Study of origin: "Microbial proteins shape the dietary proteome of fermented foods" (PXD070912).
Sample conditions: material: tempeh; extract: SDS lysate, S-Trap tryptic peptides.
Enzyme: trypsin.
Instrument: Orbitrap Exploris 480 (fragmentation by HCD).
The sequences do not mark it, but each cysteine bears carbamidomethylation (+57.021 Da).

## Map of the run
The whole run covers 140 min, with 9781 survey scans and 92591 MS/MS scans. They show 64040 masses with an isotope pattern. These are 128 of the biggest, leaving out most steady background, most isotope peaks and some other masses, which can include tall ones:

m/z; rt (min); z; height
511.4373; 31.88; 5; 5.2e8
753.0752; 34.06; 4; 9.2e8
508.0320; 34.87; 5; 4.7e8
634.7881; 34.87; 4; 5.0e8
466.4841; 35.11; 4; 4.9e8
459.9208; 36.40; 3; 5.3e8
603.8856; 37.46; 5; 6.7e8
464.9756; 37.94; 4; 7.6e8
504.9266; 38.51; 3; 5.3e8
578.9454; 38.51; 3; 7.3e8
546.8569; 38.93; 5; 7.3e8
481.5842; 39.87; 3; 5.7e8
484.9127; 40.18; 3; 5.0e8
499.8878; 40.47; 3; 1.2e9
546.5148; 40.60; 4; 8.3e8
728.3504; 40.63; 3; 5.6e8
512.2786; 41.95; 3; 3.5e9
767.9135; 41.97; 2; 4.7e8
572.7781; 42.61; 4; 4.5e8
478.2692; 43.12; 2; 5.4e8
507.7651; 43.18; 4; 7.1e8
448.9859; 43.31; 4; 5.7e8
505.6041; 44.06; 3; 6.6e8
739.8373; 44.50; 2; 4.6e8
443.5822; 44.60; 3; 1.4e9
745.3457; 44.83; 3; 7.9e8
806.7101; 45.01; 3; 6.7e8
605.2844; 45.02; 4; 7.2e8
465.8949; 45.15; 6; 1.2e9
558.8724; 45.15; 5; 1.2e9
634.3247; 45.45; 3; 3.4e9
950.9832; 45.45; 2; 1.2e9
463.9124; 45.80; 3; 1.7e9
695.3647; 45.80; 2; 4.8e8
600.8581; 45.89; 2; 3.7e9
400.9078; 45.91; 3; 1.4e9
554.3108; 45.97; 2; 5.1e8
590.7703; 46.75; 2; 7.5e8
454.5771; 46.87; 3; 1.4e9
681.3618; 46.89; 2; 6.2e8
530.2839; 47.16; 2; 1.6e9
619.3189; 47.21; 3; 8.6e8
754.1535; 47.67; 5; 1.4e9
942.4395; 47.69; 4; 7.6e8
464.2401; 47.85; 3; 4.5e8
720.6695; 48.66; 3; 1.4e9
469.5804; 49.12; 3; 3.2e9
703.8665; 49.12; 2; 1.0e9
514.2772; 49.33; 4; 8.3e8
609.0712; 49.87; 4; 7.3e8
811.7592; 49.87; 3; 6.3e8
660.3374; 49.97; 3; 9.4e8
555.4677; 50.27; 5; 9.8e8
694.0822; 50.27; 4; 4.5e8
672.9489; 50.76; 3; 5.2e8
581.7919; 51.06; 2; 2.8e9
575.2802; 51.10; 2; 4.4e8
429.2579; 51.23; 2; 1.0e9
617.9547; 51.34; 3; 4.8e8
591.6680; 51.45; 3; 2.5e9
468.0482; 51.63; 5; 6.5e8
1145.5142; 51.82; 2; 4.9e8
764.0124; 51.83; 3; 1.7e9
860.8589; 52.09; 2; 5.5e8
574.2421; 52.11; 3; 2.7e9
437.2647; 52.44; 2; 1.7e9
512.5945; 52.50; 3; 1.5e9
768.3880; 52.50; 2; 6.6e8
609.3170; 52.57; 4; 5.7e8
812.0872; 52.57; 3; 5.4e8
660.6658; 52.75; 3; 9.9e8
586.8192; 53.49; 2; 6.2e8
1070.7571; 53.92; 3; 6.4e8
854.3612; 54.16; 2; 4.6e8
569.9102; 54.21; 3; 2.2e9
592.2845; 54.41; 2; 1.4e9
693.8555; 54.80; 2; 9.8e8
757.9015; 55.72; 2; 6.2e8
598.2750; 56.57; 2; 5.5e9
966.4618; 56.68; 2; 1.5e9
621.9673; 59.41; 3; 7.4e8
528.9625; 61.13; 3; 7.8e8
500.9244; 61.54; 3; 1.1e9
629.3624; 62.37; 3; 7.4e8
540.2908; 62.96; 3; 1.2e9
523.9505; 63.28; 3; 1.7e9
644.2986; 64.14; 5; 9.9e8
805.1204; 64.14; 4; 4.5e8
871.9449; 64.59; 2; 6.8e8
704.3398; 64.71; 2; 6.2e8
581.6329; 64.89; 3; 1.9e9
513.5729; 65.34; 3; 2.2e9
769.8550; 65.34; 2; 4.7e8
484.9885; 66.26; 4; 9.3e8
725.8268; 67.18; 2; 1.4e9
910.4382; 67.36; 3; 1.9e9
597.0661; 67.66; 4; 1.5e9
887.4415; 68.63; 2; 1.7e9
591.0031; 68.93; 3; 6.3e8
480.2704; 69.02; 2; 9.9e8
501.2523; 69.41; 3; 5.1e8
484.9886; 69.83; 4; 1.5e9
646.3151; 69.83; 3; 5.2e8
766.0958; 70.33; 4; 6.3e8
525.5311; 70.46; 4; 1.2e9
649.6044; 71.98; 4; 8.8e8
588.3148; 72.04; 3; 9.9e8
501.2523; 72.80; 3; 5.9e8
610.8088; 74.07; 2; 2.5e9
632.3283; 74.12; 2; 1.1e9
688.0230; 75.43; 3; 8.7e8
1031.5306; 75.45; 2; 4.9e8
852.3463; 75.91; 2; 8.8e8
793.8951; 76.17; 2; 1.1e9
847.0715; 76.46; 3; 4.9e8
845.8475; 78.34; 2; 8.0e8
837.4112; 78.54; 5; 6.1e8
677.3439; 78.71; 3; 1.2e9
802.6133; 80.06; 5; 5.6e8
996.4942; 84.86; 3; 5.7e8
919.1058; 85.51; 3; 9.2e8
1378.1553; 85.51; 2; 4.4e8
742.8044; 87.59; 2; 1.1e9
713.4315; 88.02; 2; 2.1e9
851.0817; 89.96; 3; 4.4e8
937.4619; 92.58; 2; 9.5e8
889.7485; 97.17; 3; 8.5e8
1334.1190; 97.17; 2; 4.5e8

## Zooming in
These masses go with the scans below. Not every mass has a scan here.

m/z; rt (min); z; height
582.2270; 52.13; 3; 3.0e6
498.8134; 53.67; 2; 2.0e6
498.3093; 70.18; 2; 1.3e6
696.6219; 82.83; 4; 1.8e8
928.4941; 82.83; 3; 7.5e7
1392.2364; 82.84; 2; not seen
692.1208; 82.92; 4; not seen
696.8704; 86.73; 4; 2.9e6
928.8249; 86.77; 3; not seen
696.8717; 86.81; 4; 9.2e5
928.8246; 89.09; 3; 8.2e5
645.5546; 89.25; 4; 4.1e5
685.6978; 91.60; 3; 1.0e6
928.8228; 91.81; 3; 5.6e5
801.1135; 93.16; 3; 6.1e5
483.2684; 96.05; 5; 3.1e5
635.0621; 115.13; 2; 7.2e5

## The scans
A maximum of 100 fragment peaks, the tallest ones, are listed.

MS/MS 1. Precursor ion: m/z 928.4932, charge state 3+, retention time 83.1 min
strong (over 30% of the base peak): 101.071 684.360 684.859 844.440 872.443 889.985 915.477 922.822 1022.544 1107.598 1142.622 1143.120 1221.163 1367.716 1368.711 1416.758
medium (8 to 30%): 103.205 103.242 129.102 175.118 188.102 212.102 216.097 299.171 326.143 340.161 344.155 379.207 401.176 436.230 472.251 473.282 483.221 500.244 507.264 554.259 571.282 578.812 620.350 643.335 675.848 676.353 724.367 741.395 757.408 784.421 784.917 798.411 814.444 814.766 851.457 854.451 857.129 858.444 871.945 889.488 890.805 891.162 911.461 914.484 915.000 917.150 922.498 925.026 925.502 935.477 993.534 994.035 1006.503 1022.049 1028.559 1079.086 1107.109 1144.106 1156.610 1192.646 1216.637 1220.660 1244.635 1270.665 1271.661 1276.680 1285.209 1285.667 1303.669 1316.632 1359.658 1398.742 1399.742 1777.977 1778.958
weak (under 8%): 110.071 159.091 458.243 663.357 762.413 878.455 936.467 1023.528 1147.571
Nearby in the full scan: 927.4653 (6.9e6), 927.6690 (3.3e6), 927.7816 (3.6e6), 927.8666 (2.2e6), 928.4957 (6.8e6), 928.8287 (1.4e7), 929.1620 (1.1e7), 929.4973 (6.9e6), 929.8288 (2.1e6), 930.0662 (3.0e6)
Ion assignments: {"101.071": "Q immonium", "110.071": "H immonium", "175.118": "y1", "188.102": "a2", "212.102": "int. PN", "216.097": "b2", "299.171": "int. GLQ", "326.143": "b3-H2O", "340.161": "int. PNQ", "344.155": "b3", "379.207": "y6++", "401.176": "b4", "458.243": "y8++", "472.251": "a5", "473.282": "y4", "483.221": "b5-NH3", "500.244": "b5", "554.259": "b6-NH3", "571.282": "b6", "578.812": "y10++", "620.350": "y5", "643.335": "b14-H2O++", "675.848": "y12-NH3++", "676.353": "y12-NH3++ M+1", "684.360": "y12++", "684.859": "y12++ M+1", "724.367": "b8-NH3", "741.395": "b8", "757.408": "y6", "784.421": "y14++", "784.917": "y14++ M+1", "798.411": "b9", "844.440": "y7", "878.455": "b18++", "889.488": "y16++", "889.985": "y16++ M+1", "915.477": "y8", "922.498": "parent-H2O+++", "922.822": "parent-NH3+++", "935.477": "b10", "993.534": "y18++", "994.035": "y18++ M+1", "1006.503": "b11", "1022.049": "y19++", "1022.544": "y19++ M+1", "1028.559": "y9", "1107.109": "y21++", "1142.622": "y22++", "1143.120": "y22++ M+1", "1156.610": "y10", "1216.637": "b13", "1220.660": "y24++", "1221.163": "y24++ M+1", "1270.665": "y11", "1271.661": "y11 M+1", "1285.667": "b14-H2O", "1303.669": "b14", "1367.716": "y12", "1368.711": "y12 M+1", "1398.742": "b15-H2O", "1399.742": "b15-NH3", "1416.758": "b15", "1777.977": "y16"}
Interpretation: NTQGVAGLGHAPISLPNQLASHFGLQR (confidence 99%)

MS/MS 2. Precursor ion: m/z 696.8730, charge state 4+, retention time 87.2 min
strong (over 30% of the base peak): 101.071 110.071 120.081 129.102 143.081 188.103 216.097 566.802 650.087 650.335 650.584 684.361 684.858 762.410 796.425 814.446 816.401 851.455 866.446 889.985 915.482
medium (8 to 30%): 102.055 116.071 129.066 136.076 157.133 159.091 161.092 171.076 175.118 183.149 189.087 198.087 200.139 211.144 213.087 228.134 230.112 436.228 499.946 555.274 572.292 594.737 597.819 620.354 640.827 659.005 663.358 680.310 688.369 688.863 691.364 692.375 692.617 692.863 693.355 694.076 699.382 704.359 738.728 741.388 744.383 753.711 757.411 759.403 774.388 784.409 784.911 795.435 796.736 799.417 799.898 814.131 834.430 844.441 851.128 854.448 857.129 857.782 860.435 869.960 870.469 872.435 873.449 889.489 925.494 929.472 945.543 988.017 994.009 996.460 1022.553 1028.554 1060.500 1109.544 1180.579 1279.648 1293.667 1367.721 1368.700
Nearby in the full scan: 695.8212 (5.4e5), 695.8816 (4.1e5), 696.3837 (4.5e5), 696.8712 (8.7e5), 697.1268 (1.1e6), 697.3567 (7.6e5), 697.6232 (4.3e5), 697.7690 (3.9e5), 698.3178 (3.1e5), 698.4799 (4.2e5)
Relative to scan 1, this peptide measures about 1.01 Da heavier. Recurring here: scan 1's b2, b8, y1, y5, y6, y7, y8 and y9. Shifted by that mass, divided by the ion's charge: that scan's y12 to 1368.700, y12++ to 684.858, y14++ to 784.911, y16++ to 889.985, y19++ to 1022.553.
Ion assignments: {"101.071": "Q immonium", "110.071": "H immonium", "120.081": "F immonium", "175.118": "y1", "188.103": "a2", "198.087": "b2-H2O", "216.097": "b2", "228.134": "int. GVA", "620.354": "y5", "684.858": "y12++", "692.375": "parent-H2O++++", "692.617": "parent-NH3++++", "692.863": "parent-NH3++++ M+1", "738.728": "y21+++", "741.388": "b8", "757.411": "y6", "762.410": "y22+++", "784.911": "y14++", "795.435": "y23+++", "814.446": "y24+++", "844.441": "y7", "857.129": "y25+++", "869.960": "b18-H2O++", "870.469": "b18-H2O++ M+1", "889.985": "y16++", "915.482": "y8", "925.494": "y17++", "1022.553": "y19++", "1028.554": "y9", "1368.700": "y12"}
Interpretation: NTQGVAGLGHAPISLPN[+0.9840]QLASHFGLQR (confidence 65%) / NTQGVAGLGHAPISLPNQ[+0.9840]LASHFGLQR (confidence 25%) / NTQGVAGLGHAPISLPNQLASHFGLQR at M+1 (confidence 10%)

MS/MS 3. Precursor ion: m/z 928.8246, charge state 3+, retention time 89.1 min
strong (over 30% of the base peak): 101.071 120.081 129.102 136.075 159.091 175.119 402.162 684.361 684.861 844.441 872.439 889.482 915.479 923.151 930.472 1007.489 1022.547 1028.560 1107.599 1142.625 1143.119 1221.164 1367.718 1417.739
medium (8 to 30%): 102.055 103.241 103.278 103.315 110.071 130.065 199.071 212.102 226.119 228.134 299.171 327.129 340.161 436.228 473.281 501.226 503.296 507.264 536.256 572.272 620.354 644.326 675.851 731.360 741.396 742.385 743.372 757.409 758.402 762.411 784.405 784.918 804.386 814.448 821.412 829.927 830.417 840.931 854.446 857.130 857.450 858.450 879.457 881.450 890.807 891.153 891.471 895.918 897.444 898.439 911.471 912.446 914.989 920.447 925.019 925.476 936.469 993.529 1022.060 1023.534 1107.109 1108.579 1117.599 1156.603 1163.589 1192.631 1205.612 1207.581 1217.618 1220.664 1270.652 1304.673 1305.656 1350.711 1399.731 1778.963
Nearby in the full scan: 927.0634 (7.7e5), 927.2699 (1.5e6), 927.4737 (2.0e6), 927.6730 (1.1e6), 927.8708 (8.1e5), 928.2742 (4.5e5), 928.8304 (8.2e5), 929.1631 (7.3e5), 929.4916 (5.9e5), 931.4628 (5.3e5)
Against scan 1, the neutral mass is about 0.99 Da heavier. Shared peaks include that scan's y12++, y14++, y16++, y18++, y19++, y21++, y22++ and y24++. Moved by the same mass: scan 1's b4 to 402.162, b5 to 501.226, b6 to 572.272, b8 to 742.385, b10 to 936.469.
Ion assignments: {"101.071": "Q immonium", "110.071": "H immonium", "120.081": "F immonium", "175.119": "y1", "199.071": "b2-H2O", "212.102": "int. PN", "228.134": "int. GVA", "299.171": "int. GLQ", "327.129": "b3-H2O", "340.161": "int. PNQ", "402.162": "b4", "473.281": "y4", "501.226": "b5", "572.272": "b6", "620.354": "y5", "644.326": "b14-NH3++", "675.851": "y12-NH3++", "684.361": "y12++", "684.861": "y12++ M+1", "742.385": "b8", "757.409": "y6", "784.405": "y14++", "844.441": "y7", "889.482": "y16++", "898.439": "y8-NH3", "915.479": "y8", "923.151": "parent-NH3+++", "925.019": "y17++", "936.469": "b10", "993.529": "y18++", "1007.489": "b11", "1022.060": "y19++", "1028.560": "y9", "1107.109": "y21++", "1142.625": "y22++", "1143.119": "y22++ M+1", "1156.603": "y10", "1217.618": "b13", "1220.664": "y24++", "1221.164": "y24++ M+1", "1270.652": "y11", "1304.673": "b14", "1305.656": "b26++", "1350.711": "y12-NH3", "1367.718": "y12", "1399.731": "b15-H2O", "1417.739": "b15"}
Interpretation: N[+0.9840]TQGVAGLGHAPISLPNQLASHFGLQR (confidence 98%)

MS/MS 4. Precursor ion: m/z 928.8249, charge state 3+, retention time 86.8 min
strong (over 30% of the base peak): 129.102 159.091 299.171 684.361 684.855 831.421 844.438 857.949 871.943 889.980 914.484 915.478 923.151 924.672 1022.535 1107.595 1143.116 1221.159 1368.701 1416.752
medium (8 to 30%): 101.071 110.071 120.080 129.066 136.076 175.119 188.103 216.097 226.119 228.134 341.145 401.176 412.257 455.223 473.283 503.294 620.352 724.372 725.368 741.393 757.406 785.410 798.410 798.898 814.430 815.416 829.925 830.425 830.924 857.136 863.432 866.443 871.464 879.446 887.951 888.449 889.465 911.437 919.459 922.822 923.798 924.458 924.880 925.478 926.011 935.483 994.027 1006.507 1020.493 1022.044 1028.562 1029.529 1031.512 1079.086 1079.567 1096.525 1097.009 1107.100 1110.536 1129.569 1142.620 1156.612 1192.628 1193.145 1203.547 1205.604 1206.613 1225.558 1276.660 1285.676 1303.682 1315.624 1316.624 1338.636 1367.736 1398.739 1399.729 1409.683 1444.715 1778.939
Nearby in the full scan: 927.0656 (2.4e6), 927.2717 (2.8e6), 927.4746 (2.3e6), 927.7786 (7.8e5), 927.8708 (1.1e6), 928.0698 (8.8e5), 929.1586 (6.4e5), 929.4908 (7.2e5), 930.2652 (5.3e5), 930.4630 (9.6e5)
The same precursor as scan 3, but 2 min earlier. A modification may sit on another residue here, which would move the fragments between the two sites. Shared peaks include scan 3's y1, y4, y5, y6, y7, y8, y9 and y10.
Ion assignments: {"101.071": "Q immonium", "110.071": "H immonium", "120.080": "F immonium", "129.066": "int. AG", "175.119": "y1", "188.103": "a2", "216.097": "b2", "228.134": "int. GVA", "299.171": "int. GLQ", "341.145": "int. PN[+0.9840]Q", "401.176": "b4", "473.283": "y4", "620.352": "y5", "684.855": "y12++", "724.372": "b8-NH3", "741.393": "b8", "757.406": "y6", "798.410": "b9", "844.438": "y7", "889.980": "y16++", "915.478": "y8", "922.822": "parent-H2O+++", "923.151": "parent-NH3+++", "935.483": "b10", "994.027": "y18++", "1006.507": "b11", "1022.535": "y19++", "1028.562": "y9", "1079.086": "y20++", "1107.595": "y21++", "1143.116": "y22++", "1156.612": "y10", "1192.628": "y23++", "1221.159": "y24++", "1276.660": "y25-NH3++", "1285.676": "b14-H2O", "1303.682": "b14", "1368.701": "y12", "1398.739": "b15-H2O", "1399.729": "b15-NH3", "1416.752": "b15", "1778.939": "y16"}
Interpretation: NTQGVAGLGHAPISLPN[+0.9840]QLASHFGLQR (confidence 80%) / NTQGVAGLGHAPISLPNQ[+0.9840]LASHFGLQR (confidence 15%)
The fragments leave the site open.

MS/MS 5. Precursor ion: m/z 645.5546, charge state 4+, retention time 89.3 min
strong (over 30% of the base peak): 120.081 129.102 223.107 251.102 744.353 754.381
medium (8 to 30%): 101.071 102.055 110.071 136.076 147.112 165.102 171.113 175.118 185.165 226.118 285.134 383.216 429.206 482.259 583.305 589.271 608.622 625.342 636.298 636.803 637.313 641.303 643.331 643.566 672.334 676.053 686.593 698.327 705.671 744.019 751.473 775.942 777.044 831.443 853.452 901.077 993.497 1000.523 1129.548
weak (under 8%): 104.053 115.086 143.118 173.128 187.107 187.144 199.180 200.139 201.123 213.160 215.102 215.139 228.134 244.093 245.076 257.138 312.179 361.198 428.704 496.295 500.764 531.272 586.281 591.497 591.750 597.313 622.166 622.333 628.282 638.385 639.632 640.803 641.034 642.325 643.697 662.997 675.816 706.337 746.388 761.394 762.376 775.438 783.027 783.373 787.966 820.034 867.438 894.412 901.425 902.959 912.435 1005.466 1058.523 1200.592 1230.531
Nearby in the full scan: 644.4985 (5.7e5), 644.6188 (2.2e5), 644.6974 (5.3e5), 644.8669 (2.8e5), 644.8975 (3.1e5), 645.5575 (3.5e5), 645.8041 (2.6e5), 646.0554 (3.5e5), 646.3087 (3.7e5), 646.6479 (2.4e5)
Ion assignments: {"102.055": "E immonium", "110.071": "H immonium", "120.081": "F immonium", "136.076": "Y immonium", "175.118": "y1", "187.107": "int. VD-CO", "200.139": "int. NI-CO", "215.102": "int. VD", "223.107": "a2", "228.134": "int. NI", "244.093": "int. EGG", "245.076": "int. DE", "251.102": "b2", "312.179": "y2", "383.216": "y3", "496.295": "y4", "500.764": "y8++", "625.342": "y5", "641.303": "parent-NH3++++", "705.671": "y19+++", "744.019": "y20+++", "744.353": "y20+++ M+1", "754.381": "y6", "777.044": "y21+++", "853.452": "y7", "993.497": "y18++", "1000.523": "y8", "1129.548": "y9", "1200.592": "y10"}
Interpretation: SYVDEGGNSDKNIAEFVEELAHR (confidence 99%)

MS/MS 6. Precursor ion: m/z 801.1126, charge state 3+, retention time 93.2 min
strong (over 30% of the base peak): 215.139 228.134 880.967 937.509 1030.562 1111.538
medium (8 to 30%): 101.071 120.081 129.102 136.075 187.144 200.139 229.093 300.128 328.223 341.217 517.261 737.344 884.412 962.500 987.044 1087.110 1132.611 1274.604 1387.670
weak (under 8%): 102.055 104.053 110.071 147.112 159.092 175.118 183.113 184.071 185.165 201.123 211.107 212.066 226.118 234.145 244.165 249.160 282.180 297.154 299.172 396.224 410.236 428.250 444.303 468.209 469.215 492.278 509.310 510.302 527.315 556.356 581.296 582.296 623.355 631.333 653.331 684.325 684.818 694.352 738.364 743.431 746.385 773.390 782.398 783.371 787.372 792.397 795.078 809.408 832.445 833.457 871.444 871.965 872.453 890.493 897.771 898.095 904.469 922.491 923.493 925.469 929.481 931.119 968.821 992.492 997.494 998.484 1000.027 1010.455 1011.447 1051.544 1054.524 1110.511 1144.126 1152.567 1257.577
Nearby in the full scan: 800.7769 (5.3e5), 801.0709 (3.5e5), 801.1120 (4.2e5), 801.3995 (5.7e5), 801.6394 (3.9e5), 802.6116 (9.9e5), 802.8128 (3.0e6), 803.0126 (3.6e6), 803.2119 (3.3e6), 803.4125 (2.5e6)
Ion assignments: {"101.071": "Q immonium", "120.081": "F immonium", "175.118": "y1", "183.113": "int. LS-H2O", "187.144": "int. TI-CO", "200.139": "a2", "201.123": "int. LS", "211.107": "b2-NH3", "215.139": "int. TI", "226.118": "int. PQ", "228.134": "b2", "341.217": "b3", "410.236": "b4-H2O", "428.250": "b4", "444.303": "y3", "509.310": "b5-H2O", "527.315": "b5", "832.445": "y15++", "871.965": "y16-H2O++", "872.453": "y16-NH3++", "880.967": "y16++", "937.509": "y17++", "987.044": "y18++", "1030.562": "y19++", "1087.110": "y20++", "1144.126": "y21++"}
Interpretation: LNLSVLPTTTIGSFPQTADLRR at M+1 (confidence 90%)

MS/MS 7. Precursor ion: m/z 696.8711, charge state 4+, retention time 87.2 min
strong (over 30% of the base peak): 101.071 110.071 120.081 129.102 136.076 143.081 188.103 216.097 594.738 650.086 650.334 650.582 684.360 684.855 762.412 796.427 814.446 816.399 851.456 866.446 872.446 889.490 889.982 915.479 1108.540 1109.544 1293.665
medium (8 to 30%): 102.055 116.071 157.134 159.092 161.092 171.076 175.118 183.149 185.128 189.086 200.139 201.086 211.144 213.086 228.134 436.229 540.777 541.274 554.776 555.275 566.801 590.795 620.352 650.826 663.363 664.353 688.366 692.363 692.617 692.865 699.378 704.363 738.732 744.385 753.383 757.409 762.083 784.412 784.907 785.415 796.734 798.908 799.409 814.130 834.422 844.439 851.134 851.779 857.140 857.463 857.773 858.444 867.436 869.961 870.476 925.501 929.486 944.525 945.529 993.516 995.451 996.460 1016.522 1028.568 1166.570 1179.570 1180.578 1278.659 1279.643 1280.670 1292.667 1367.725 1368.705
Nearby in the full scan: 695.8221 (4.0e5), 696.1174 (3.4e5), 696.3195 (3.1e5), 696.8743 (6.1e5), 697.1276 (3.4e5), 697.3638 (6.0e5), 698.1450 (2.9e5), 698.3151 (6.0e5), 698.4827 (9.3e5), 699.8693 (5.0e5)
The same neutral mass as scan 3, in a different charge state, but 2 min earlier. A modification may sit on another residue here, which would move the fragments between the two sites. Shared peaks include that scan's y1, y5, y6, y7, y8 and y9.
Ion assignments: {"101.071": "Q immonium", "110.071": "H immonium", "120.081": "F immonium", "175.118": "y1", "188.103": "a2", "216.097": "b2", "228.134": "int. GVA", "620.352": "y5", "684.855": "y12++", "692.363": "parent-H2O++++", "692.617": "parent-NH3++++", "692.865": "parent-NH3++++ M+1", "738.732": "y21+++", "757.409": "y6", "762.412": "y22+++", "784.907": "y14++", "785.415": "y14++ M+1", "814.446": "y24+++", "844.439": "y7", "857.140": "y25+++", "869.961": "b18-H2O++", "889.982": "y16++", "915.479": "y8", "925.501": "y17++", "1028.568": "y9", "1368.705": "y12"}
Interpretation: NTQGVAGLGHAPISLPN[+0.9840]QLASHFGLQR (confidence 70%) / NTQGVAGLGHAPISLPNQ[+0.9840]LASHFGLQR (confidence 25%)
The fragments leave the site open.

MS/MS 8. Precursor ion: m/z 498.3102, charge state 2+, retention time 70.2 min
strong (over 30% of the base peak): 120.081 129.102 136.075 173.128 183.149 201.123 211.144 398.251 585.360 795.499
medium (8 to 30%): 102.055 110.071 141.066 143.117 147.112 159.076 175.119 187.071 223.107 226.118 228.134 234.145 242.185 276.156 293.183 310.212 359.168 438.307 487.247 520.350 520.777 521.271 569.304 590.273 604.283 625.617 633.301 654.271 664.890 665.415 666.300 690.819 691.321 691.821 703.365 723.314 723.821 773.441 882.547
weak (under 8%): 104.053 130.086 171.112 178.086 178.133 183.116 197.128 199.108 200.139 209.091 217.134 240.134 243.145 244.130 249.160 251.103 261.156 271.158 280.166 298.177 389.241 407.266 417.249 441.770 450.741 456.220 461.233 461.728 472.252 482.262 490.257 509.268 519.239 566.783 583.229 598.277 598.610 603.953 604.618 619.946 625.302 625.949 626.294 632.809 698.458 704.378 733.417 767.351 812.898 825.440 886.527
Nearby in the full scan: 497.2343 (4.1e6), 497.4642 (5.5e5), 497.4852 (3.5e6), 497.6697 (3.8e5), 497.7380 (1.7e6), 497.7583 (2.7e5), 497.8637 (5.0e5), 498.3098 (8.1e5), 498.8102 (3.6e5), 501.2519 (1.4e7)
Ion assignments: {"102.055": "E immonium", "173.128": "a2", "183.116": "b2-H2O", "201.123": "b2", "276.156": "y2", "280.166": "b3-H2O", "293.183": "y5++", "298.177": "b3", "310.212": "int. LPV", "389.241": "y3", "398.251": "y7++", "407.266": "int. PLPV", "438.307": "int. PVLK", "441.770": "y8++", "520.350": "int. PLPVL", "585.360": "y5", "795.499": "y7"}
Interpretation: ISPLPVLKE (confidence 50%) / ISPIPVLKE (confidence 50%)
The sequence fits with Ile and with Leu.

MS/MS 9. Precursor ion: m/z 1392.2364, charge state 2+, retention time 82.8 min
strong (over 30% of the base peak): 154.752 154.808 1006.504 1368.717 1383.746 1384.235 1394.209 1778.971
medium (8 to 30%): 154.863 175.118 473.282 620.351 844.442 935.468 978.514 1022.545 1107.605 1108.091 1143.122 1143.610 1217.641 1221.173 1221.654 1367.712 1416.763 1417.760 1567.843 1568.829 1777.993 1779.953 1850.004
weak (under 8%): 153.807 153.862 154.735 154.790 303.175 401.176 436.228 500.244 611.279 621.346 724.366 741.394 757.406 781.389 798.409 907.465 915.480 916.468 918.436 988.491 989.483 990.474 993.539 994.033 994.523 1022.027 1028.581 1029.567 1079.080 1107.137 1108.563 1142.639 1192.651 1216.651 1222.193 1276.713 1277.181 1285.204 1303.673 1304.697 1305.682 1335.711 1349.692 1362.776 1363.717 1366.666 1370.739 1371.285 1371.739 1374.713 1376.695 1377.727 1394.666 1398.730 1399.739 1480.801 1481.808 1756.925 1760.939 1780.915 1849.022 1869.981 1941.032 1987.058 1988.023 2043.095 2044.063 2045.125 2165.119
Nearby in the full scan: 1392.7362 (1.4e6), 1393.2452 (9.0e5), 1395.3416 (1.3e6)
Same neutral mass as scan 1, at another charge and at about the same time. Shared peaks include scan 1's y6, y7, y8, y9, y12, y16, y18++ and y22++.
Ion assignments: {"175.118": "y1", "303.175": "y2", "401.176": "b4", "473.282": "y4", "500.244": "b5", "611.279": "b7-NH3", "620.351": "y5", "724.366": "b8-NH3", "741.394": "b8", "757.406": "y6", "781.389": "b9-NH3", "798.409": "b9", "844.442": "y7", "915.480": "y8", "918.436": "b10-NH3", "935.468": "b10", "978.514": "a11", "988.491": "b11-H2O", "989.483": "b11-NH3", "993.539": "y18++", "994.033": "y18++ M+1", "1006.504": "b11", "1028.581": "y9", "1142.639": "y22++", "1216.651": "b13", "1303.673": "b14", "1349.692": "y12-H2O", "1367.712": "y12", "1368.717": "y12 M+1", "1383.746": "parent-NH3++", "1398.730": "b15-H2O", "1399.739": "b15-NH3", "1416.763": "b15", "1417.760": "b15 M+1", "1480.801": "y13", "1481.808": "y13 M+1", "1567.843": "y14", "1760.939": "y16-NH3", "1777.993": "y16", "1849.022": "y17", "2043.095": "y19"}
Interpretation: NTQGVAGLGHAPISLPNQLASHFGLQR (confidence 99%)

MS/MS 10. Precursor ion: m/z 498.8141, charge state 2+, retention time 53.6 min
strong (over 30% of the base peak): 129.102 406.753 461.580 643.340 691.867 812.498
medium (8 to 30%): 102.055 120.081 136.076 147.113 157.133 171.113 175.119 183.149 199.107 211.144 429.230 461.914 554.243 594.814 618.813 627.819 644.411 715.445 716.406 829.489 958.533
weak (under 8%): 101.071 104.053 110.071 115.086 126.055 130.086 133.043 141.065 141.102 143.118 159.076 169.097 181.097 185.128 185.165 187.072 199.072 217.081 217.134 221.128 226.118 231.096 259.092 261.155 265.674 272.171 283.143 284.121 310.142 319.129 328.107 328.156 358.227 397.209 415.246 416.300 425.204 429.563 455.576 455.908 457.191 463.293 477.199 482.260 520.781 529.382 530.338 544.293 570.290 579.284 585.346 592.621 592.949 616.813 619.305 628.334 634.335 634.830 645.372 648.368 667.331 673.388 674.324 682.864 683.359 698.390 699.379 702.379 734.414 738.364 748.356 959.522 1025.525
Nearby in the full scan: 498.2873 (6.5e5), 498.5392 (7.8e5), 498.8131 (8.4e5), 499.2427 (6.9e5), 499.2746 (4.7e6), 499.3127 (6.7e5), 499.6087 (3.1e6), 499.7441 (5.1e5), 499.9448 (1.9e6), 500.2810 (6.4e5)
Ion assignments: {"157.133": "a2", "175.119": "y1", "185.128": "b2", "284.121": "int. PAD", "358.227": "y6++", "397.209": "int. LPAD", "406.753": "y7++", "416.300": "y3", "463.293": "y8++", "529.382": "y4", "644.411": "y5", "715.445": "y6", "812.498": "y7"}
Interpretation: ALPADLIKR (confidence 95%)

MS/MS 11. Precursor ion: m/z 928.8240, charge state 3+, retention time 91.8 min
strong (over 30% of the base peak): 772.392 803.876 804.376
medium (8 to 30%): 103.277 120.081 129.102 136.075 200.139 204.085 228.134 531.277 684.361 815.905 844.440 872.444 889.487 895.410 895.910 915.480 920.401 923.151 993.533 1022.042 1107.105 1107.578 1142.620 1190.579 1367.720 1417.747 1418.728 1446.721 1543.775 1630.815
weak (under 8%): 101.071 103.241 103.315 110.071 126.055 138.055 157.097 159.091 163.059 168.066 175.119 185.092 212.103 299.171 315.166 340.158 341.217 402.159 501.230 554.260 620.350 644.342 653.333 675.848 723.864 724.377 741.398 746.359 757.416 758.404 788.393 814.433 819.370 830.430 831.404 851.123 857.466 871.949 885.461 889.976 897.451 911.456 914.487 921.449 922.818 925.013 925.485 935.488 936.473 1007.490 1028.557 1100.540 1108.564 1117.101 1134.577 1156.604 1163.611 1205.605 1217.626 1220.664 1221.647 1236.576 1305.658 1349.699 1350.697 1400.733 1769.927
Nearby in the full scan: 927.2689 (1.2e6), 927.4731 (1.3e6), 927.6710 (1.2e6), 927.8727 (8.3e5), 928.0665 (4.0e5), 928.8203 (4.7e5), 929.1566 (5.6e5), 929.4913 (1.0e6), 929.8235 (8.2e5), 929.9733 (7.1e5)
Same precursor as scan 3, but 3 min later. Recurring here: that scan's y12++, y16++, y17++, y18++, y19++, y21++, y22++ and y24++.
Ion assignments: {"101.071": "Q immonium", "110.071": "H immonium", "120.081": "F immonium", "175.119": "y1", "228.134": "int. GVA", "299.171": "int. GLQ", "341.217": "int. VAGL", "402.159": "b4", "501.230": "b5", "554.260": "b6-H2O", "620.350": "y5", "675.848": "y12-NH3++", "684.361": "y12++", "757.416": "y6", "844.440": "y7", "889.487": "y16++", "915.480": "y8", "922.818": "parent-H2O+++", "923.151": "parent-NH3+++", "925.013": "y17++", "935.488": "b19++", "993.533": "y18++", "1007.490": "b11", "1022.042": "y19++", "1028.557": "y9", "1107.105": "y21++", "1142.620": "y22++", "1156.604": "y10", "1217.626": "b13", "1220.664": "y24++", "1305.658": "b26++", "1349.699": "y12-H2O", "1350.697": "y12-NH3", "1367.720": "y12", "1400.733": "b15-NH3", "1417.747": "b15"}
Interpretation: N[+0.9840]TQGVAGLGHAPISLPNQLASHFGLQR (confidence 80%) / NTQ[+0.9840]GVAGLGHAPISLPNQLASHFGLQR (confidence 20%)
The fragments leave the site open.

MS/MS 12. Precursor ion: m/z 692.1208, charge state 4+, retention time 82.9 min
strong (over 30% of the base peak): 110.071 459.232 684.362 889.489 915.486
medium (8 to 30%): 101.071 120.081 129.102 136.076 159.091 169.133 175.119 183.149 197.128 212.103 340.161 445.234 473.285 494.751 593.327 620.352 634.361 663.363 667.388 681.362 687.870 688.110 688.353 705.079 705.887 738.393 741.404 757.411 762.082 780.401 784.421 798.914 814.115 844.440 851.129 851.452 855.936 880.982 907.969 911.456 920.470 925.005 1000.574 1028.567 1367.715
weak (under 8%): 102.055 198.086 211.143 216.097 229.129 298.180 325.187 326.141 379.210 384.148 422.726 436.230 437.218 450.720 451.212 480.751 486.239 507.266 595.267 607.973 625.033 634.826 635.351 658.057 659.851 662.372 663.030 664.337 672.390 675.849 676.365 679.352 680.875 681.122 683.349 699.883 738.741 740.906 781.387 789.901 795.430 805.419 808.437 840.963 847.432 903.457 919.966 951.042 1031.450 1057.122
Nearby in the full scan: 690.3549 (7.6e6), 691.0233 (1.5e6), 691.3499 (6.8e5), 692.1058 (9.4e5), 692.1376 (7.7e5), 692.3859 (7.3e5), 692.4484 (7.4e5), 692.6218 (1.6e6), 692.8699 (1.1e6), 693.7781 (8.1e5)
Ion assignments: {"101.071": "Q immonium", "110.071": "H immonium", "120.081": "F immonium", "175.119": "y1", "183.149": "int. PI-CO", "198.086": "b2", "211.143": "int. PI", "212.103": "int. T[-18.0106]Q", "325.187": "int. LPN", "326.141": "b3", "340.161": "int. PNQ", "379.210": "y6++", "422.726": "y7++", "450.720": "b10-NH3++", "459.232": "b10++", "473.285": "y4", "486.239": "b11-NH3++", "494.751": "b11++", "593.327": "y16+++", "620.352": "y5", "634.826": "b14-NH3++", "675.849": "y12-NH3++", "684.362": "y12++", "687.870": "parent-NH3++++", "699.883": "b15++", "738.393": "y21+++", "740.906": "y13++", "757.411": "y6", "762.082": "y22+++", "780.401": "b9", "784.421": "y14++", "805.419": "b17++", "814.115": "y24+++", "840.963": "y15++", "844.440": "y7", "880.982": "y16-NH3++", "889.489": "y16++", "915.486": "y8", "925.005": "y17++", "1028.567": "y9", "1367.715": "y12"}
Interpretation: NT[-18.0106]QGVAGLGHAPISLPNQLASHFGLQR (confidence 25%)

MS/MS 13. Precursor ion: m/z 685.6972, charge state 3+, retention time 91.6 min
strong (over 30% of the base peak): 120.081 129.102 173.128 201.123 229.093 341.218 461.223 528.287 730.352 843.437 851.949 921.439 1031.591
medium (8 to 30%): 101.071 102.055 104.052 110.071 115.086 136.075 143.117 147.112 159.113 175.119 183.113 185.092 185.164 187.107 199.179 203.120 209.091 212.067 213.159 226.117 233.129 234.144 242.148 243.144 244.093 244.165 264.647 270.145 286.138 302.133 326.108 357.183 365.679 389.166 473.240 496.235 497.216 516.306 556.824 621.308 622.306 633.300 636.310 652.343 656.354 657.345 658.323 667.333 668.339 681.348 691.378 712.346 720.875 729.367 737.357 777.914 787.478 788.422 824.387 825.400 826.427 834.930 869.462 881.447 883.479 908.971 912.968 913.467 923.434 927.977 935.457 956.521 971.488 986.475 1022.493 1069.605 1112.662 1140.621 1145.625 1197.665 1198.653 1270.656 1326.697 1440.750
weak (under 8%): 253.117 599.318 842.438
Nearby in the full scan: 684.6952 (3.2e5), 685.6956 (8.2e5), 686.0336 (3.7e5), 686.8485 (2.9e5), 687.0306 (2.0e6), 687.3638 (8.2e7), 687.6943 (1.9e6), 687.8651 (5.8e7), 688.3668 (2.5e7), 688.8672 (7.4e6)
Ion assignments: -
Interpretation: not identified

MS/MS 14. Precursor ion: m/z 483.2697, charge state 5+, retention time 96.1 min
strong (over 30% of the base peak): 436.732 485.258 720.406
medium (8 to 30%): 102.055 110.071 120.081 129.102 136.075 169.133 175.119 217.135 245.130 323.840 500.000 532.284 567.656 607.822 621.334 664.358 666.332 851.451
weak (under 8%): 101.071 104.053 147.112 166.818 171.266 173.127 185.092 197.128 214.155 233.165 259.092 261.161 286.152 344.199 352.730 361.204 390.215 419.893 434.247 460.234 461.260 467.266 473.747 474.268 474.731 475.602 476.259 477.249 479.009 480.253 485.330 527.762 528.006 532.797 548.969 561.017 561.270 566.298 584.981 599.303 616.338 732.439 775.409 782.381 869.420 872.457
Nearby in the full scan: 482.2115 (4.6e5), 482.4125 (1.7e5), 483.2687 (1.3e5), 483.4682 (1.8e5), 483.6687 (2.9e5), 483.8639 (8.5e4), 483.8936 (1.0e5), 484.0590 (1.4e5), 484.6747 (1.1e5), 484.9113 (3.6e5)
Ion assignments: -
Interpretation: unidentified

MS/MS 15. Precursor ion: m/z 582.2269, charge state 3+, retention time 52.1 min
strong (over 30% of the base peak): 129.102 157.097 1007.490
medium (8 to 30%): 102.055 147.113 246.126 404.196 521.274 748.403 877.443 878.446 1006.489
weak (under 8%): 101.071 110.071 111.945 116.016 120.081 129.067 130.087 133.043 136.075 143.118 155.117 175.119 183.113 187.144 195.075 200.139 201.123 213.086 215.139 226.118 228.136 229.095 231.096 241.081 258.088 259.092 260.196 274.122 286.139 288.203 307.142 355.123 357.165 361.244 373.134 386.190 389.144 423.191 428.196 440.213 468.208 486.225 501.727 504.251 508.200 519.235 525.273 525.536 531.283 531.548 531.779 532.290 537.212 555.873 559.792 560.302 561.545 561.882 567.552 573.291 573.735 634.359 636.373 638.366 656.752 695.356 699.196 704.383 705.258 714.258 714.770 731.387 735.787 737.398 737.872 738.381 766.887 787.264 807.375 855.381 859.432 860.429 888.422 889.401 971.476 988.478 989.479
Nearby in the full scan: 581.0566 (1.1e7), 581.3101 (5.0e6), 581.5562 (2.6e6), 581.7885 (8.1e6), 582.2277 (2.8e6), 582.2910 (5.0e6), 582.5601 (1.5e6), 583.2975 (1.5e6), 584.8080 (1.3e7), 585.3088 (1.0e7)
Ion assignments: -
Interpretation: unidentified

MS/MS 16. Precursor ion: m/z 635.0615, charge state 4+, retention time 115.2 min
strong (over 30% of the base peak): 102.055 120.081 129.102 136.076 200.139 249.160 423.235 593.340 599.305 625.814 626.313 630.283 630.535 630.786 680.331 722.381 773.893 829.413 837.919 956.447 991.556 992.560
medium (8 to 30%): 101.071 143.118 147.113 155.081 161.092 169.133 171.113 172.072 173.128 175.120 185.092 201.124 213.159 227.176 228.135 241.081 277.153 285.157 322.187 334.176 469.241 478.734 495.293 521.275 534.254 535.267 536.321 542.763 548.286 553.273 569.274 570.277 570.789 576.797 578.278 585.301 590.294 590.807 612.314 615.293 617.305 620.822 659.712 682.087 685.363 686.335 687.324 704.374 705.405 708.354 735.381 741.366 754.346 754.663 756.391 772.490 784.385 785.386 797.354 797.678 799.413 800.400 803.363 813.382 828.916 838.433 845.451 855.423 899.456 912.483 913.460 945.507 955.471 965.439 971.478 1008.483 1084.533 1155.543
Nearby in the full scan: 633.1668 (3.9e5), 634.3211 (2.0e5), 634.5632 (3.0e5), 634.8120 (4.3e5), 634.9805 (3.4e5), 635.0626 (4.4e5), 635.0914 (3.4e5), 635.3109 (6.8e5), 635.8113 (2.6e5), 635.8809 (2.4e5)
Ion assignments: {"102.055": "E immonium", "120.081": "F immonium", "136.076": "Y immonium", "175.120": "y1", "322.187": "y2", "423.235": "y3", "536.321": "y4", "593.340": "y5", "704.374": "y6-H2O", "722.381": "y6", "756.391": "b13++"}
Interpretation: YGPAKM[+15.9949]PYTLLYPSSEEGLTFR at M+1 (confidence 75%) / YGP[+15.9949]AKMPYTLLYPSSEEGLTFR at M+1 (confidence 5%) / YGPAKMP[+15.9949]YTLLYPSSEEGLTFR at M+1 (confidence 5%)
The fragments leave the site open.

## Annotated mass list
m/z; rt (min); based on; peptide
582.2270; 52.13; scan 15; no label
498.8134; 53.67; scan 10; ALPADLIKR
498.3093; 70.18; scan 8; ISPLPVLKE (I or L uncertain)
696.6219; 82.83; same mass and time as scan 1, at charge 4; NTQGVAGLGHAPISLPNQLASHFGLQR
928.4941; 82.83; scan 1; NTQGVAGLGHAPISLPNQLASHFGLQR
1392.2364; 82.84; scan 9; NTQGVAGLGHAPISLPNQLASHFGLQR
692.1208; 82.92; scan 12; NT[-18.0106]QGVAGLGHAPISLPNQLASHFGLQR (only a guess)
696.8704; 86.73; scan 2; NTQGVAGLGHAPISLPN[+0.9840]QLASHFGLQR (modification uncertain)
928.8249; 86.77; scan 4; NTQGVAGLGHAPISLPN[+0.9840]QLASHFGLQR (site uncertain)
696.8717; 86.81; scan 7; NTQGVAGLGHAPISLPN[+0.9840]QLASHFGLQR (site uncertain)
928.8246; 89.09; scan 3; N[+0.9840]TQGVAGLGHAPISLPNQLASHFGLQR
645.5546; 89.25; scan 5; SYVDEGGNSDKNIAEFVEELAHR
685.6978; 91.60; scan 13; no label
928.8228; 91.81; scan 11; N[+0.9840]TQGVAGLGHAPISLPNQLASHFGLQR (site uncertain)
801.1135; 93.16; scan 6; LNLSVLPTTTIGSFPQTADLRR at M+1
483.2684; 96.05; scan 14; no label
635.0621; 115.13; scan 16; YGPAKM[+15.9949]PYTLLYPSSEEGLTFR at M+1 (site uncertain)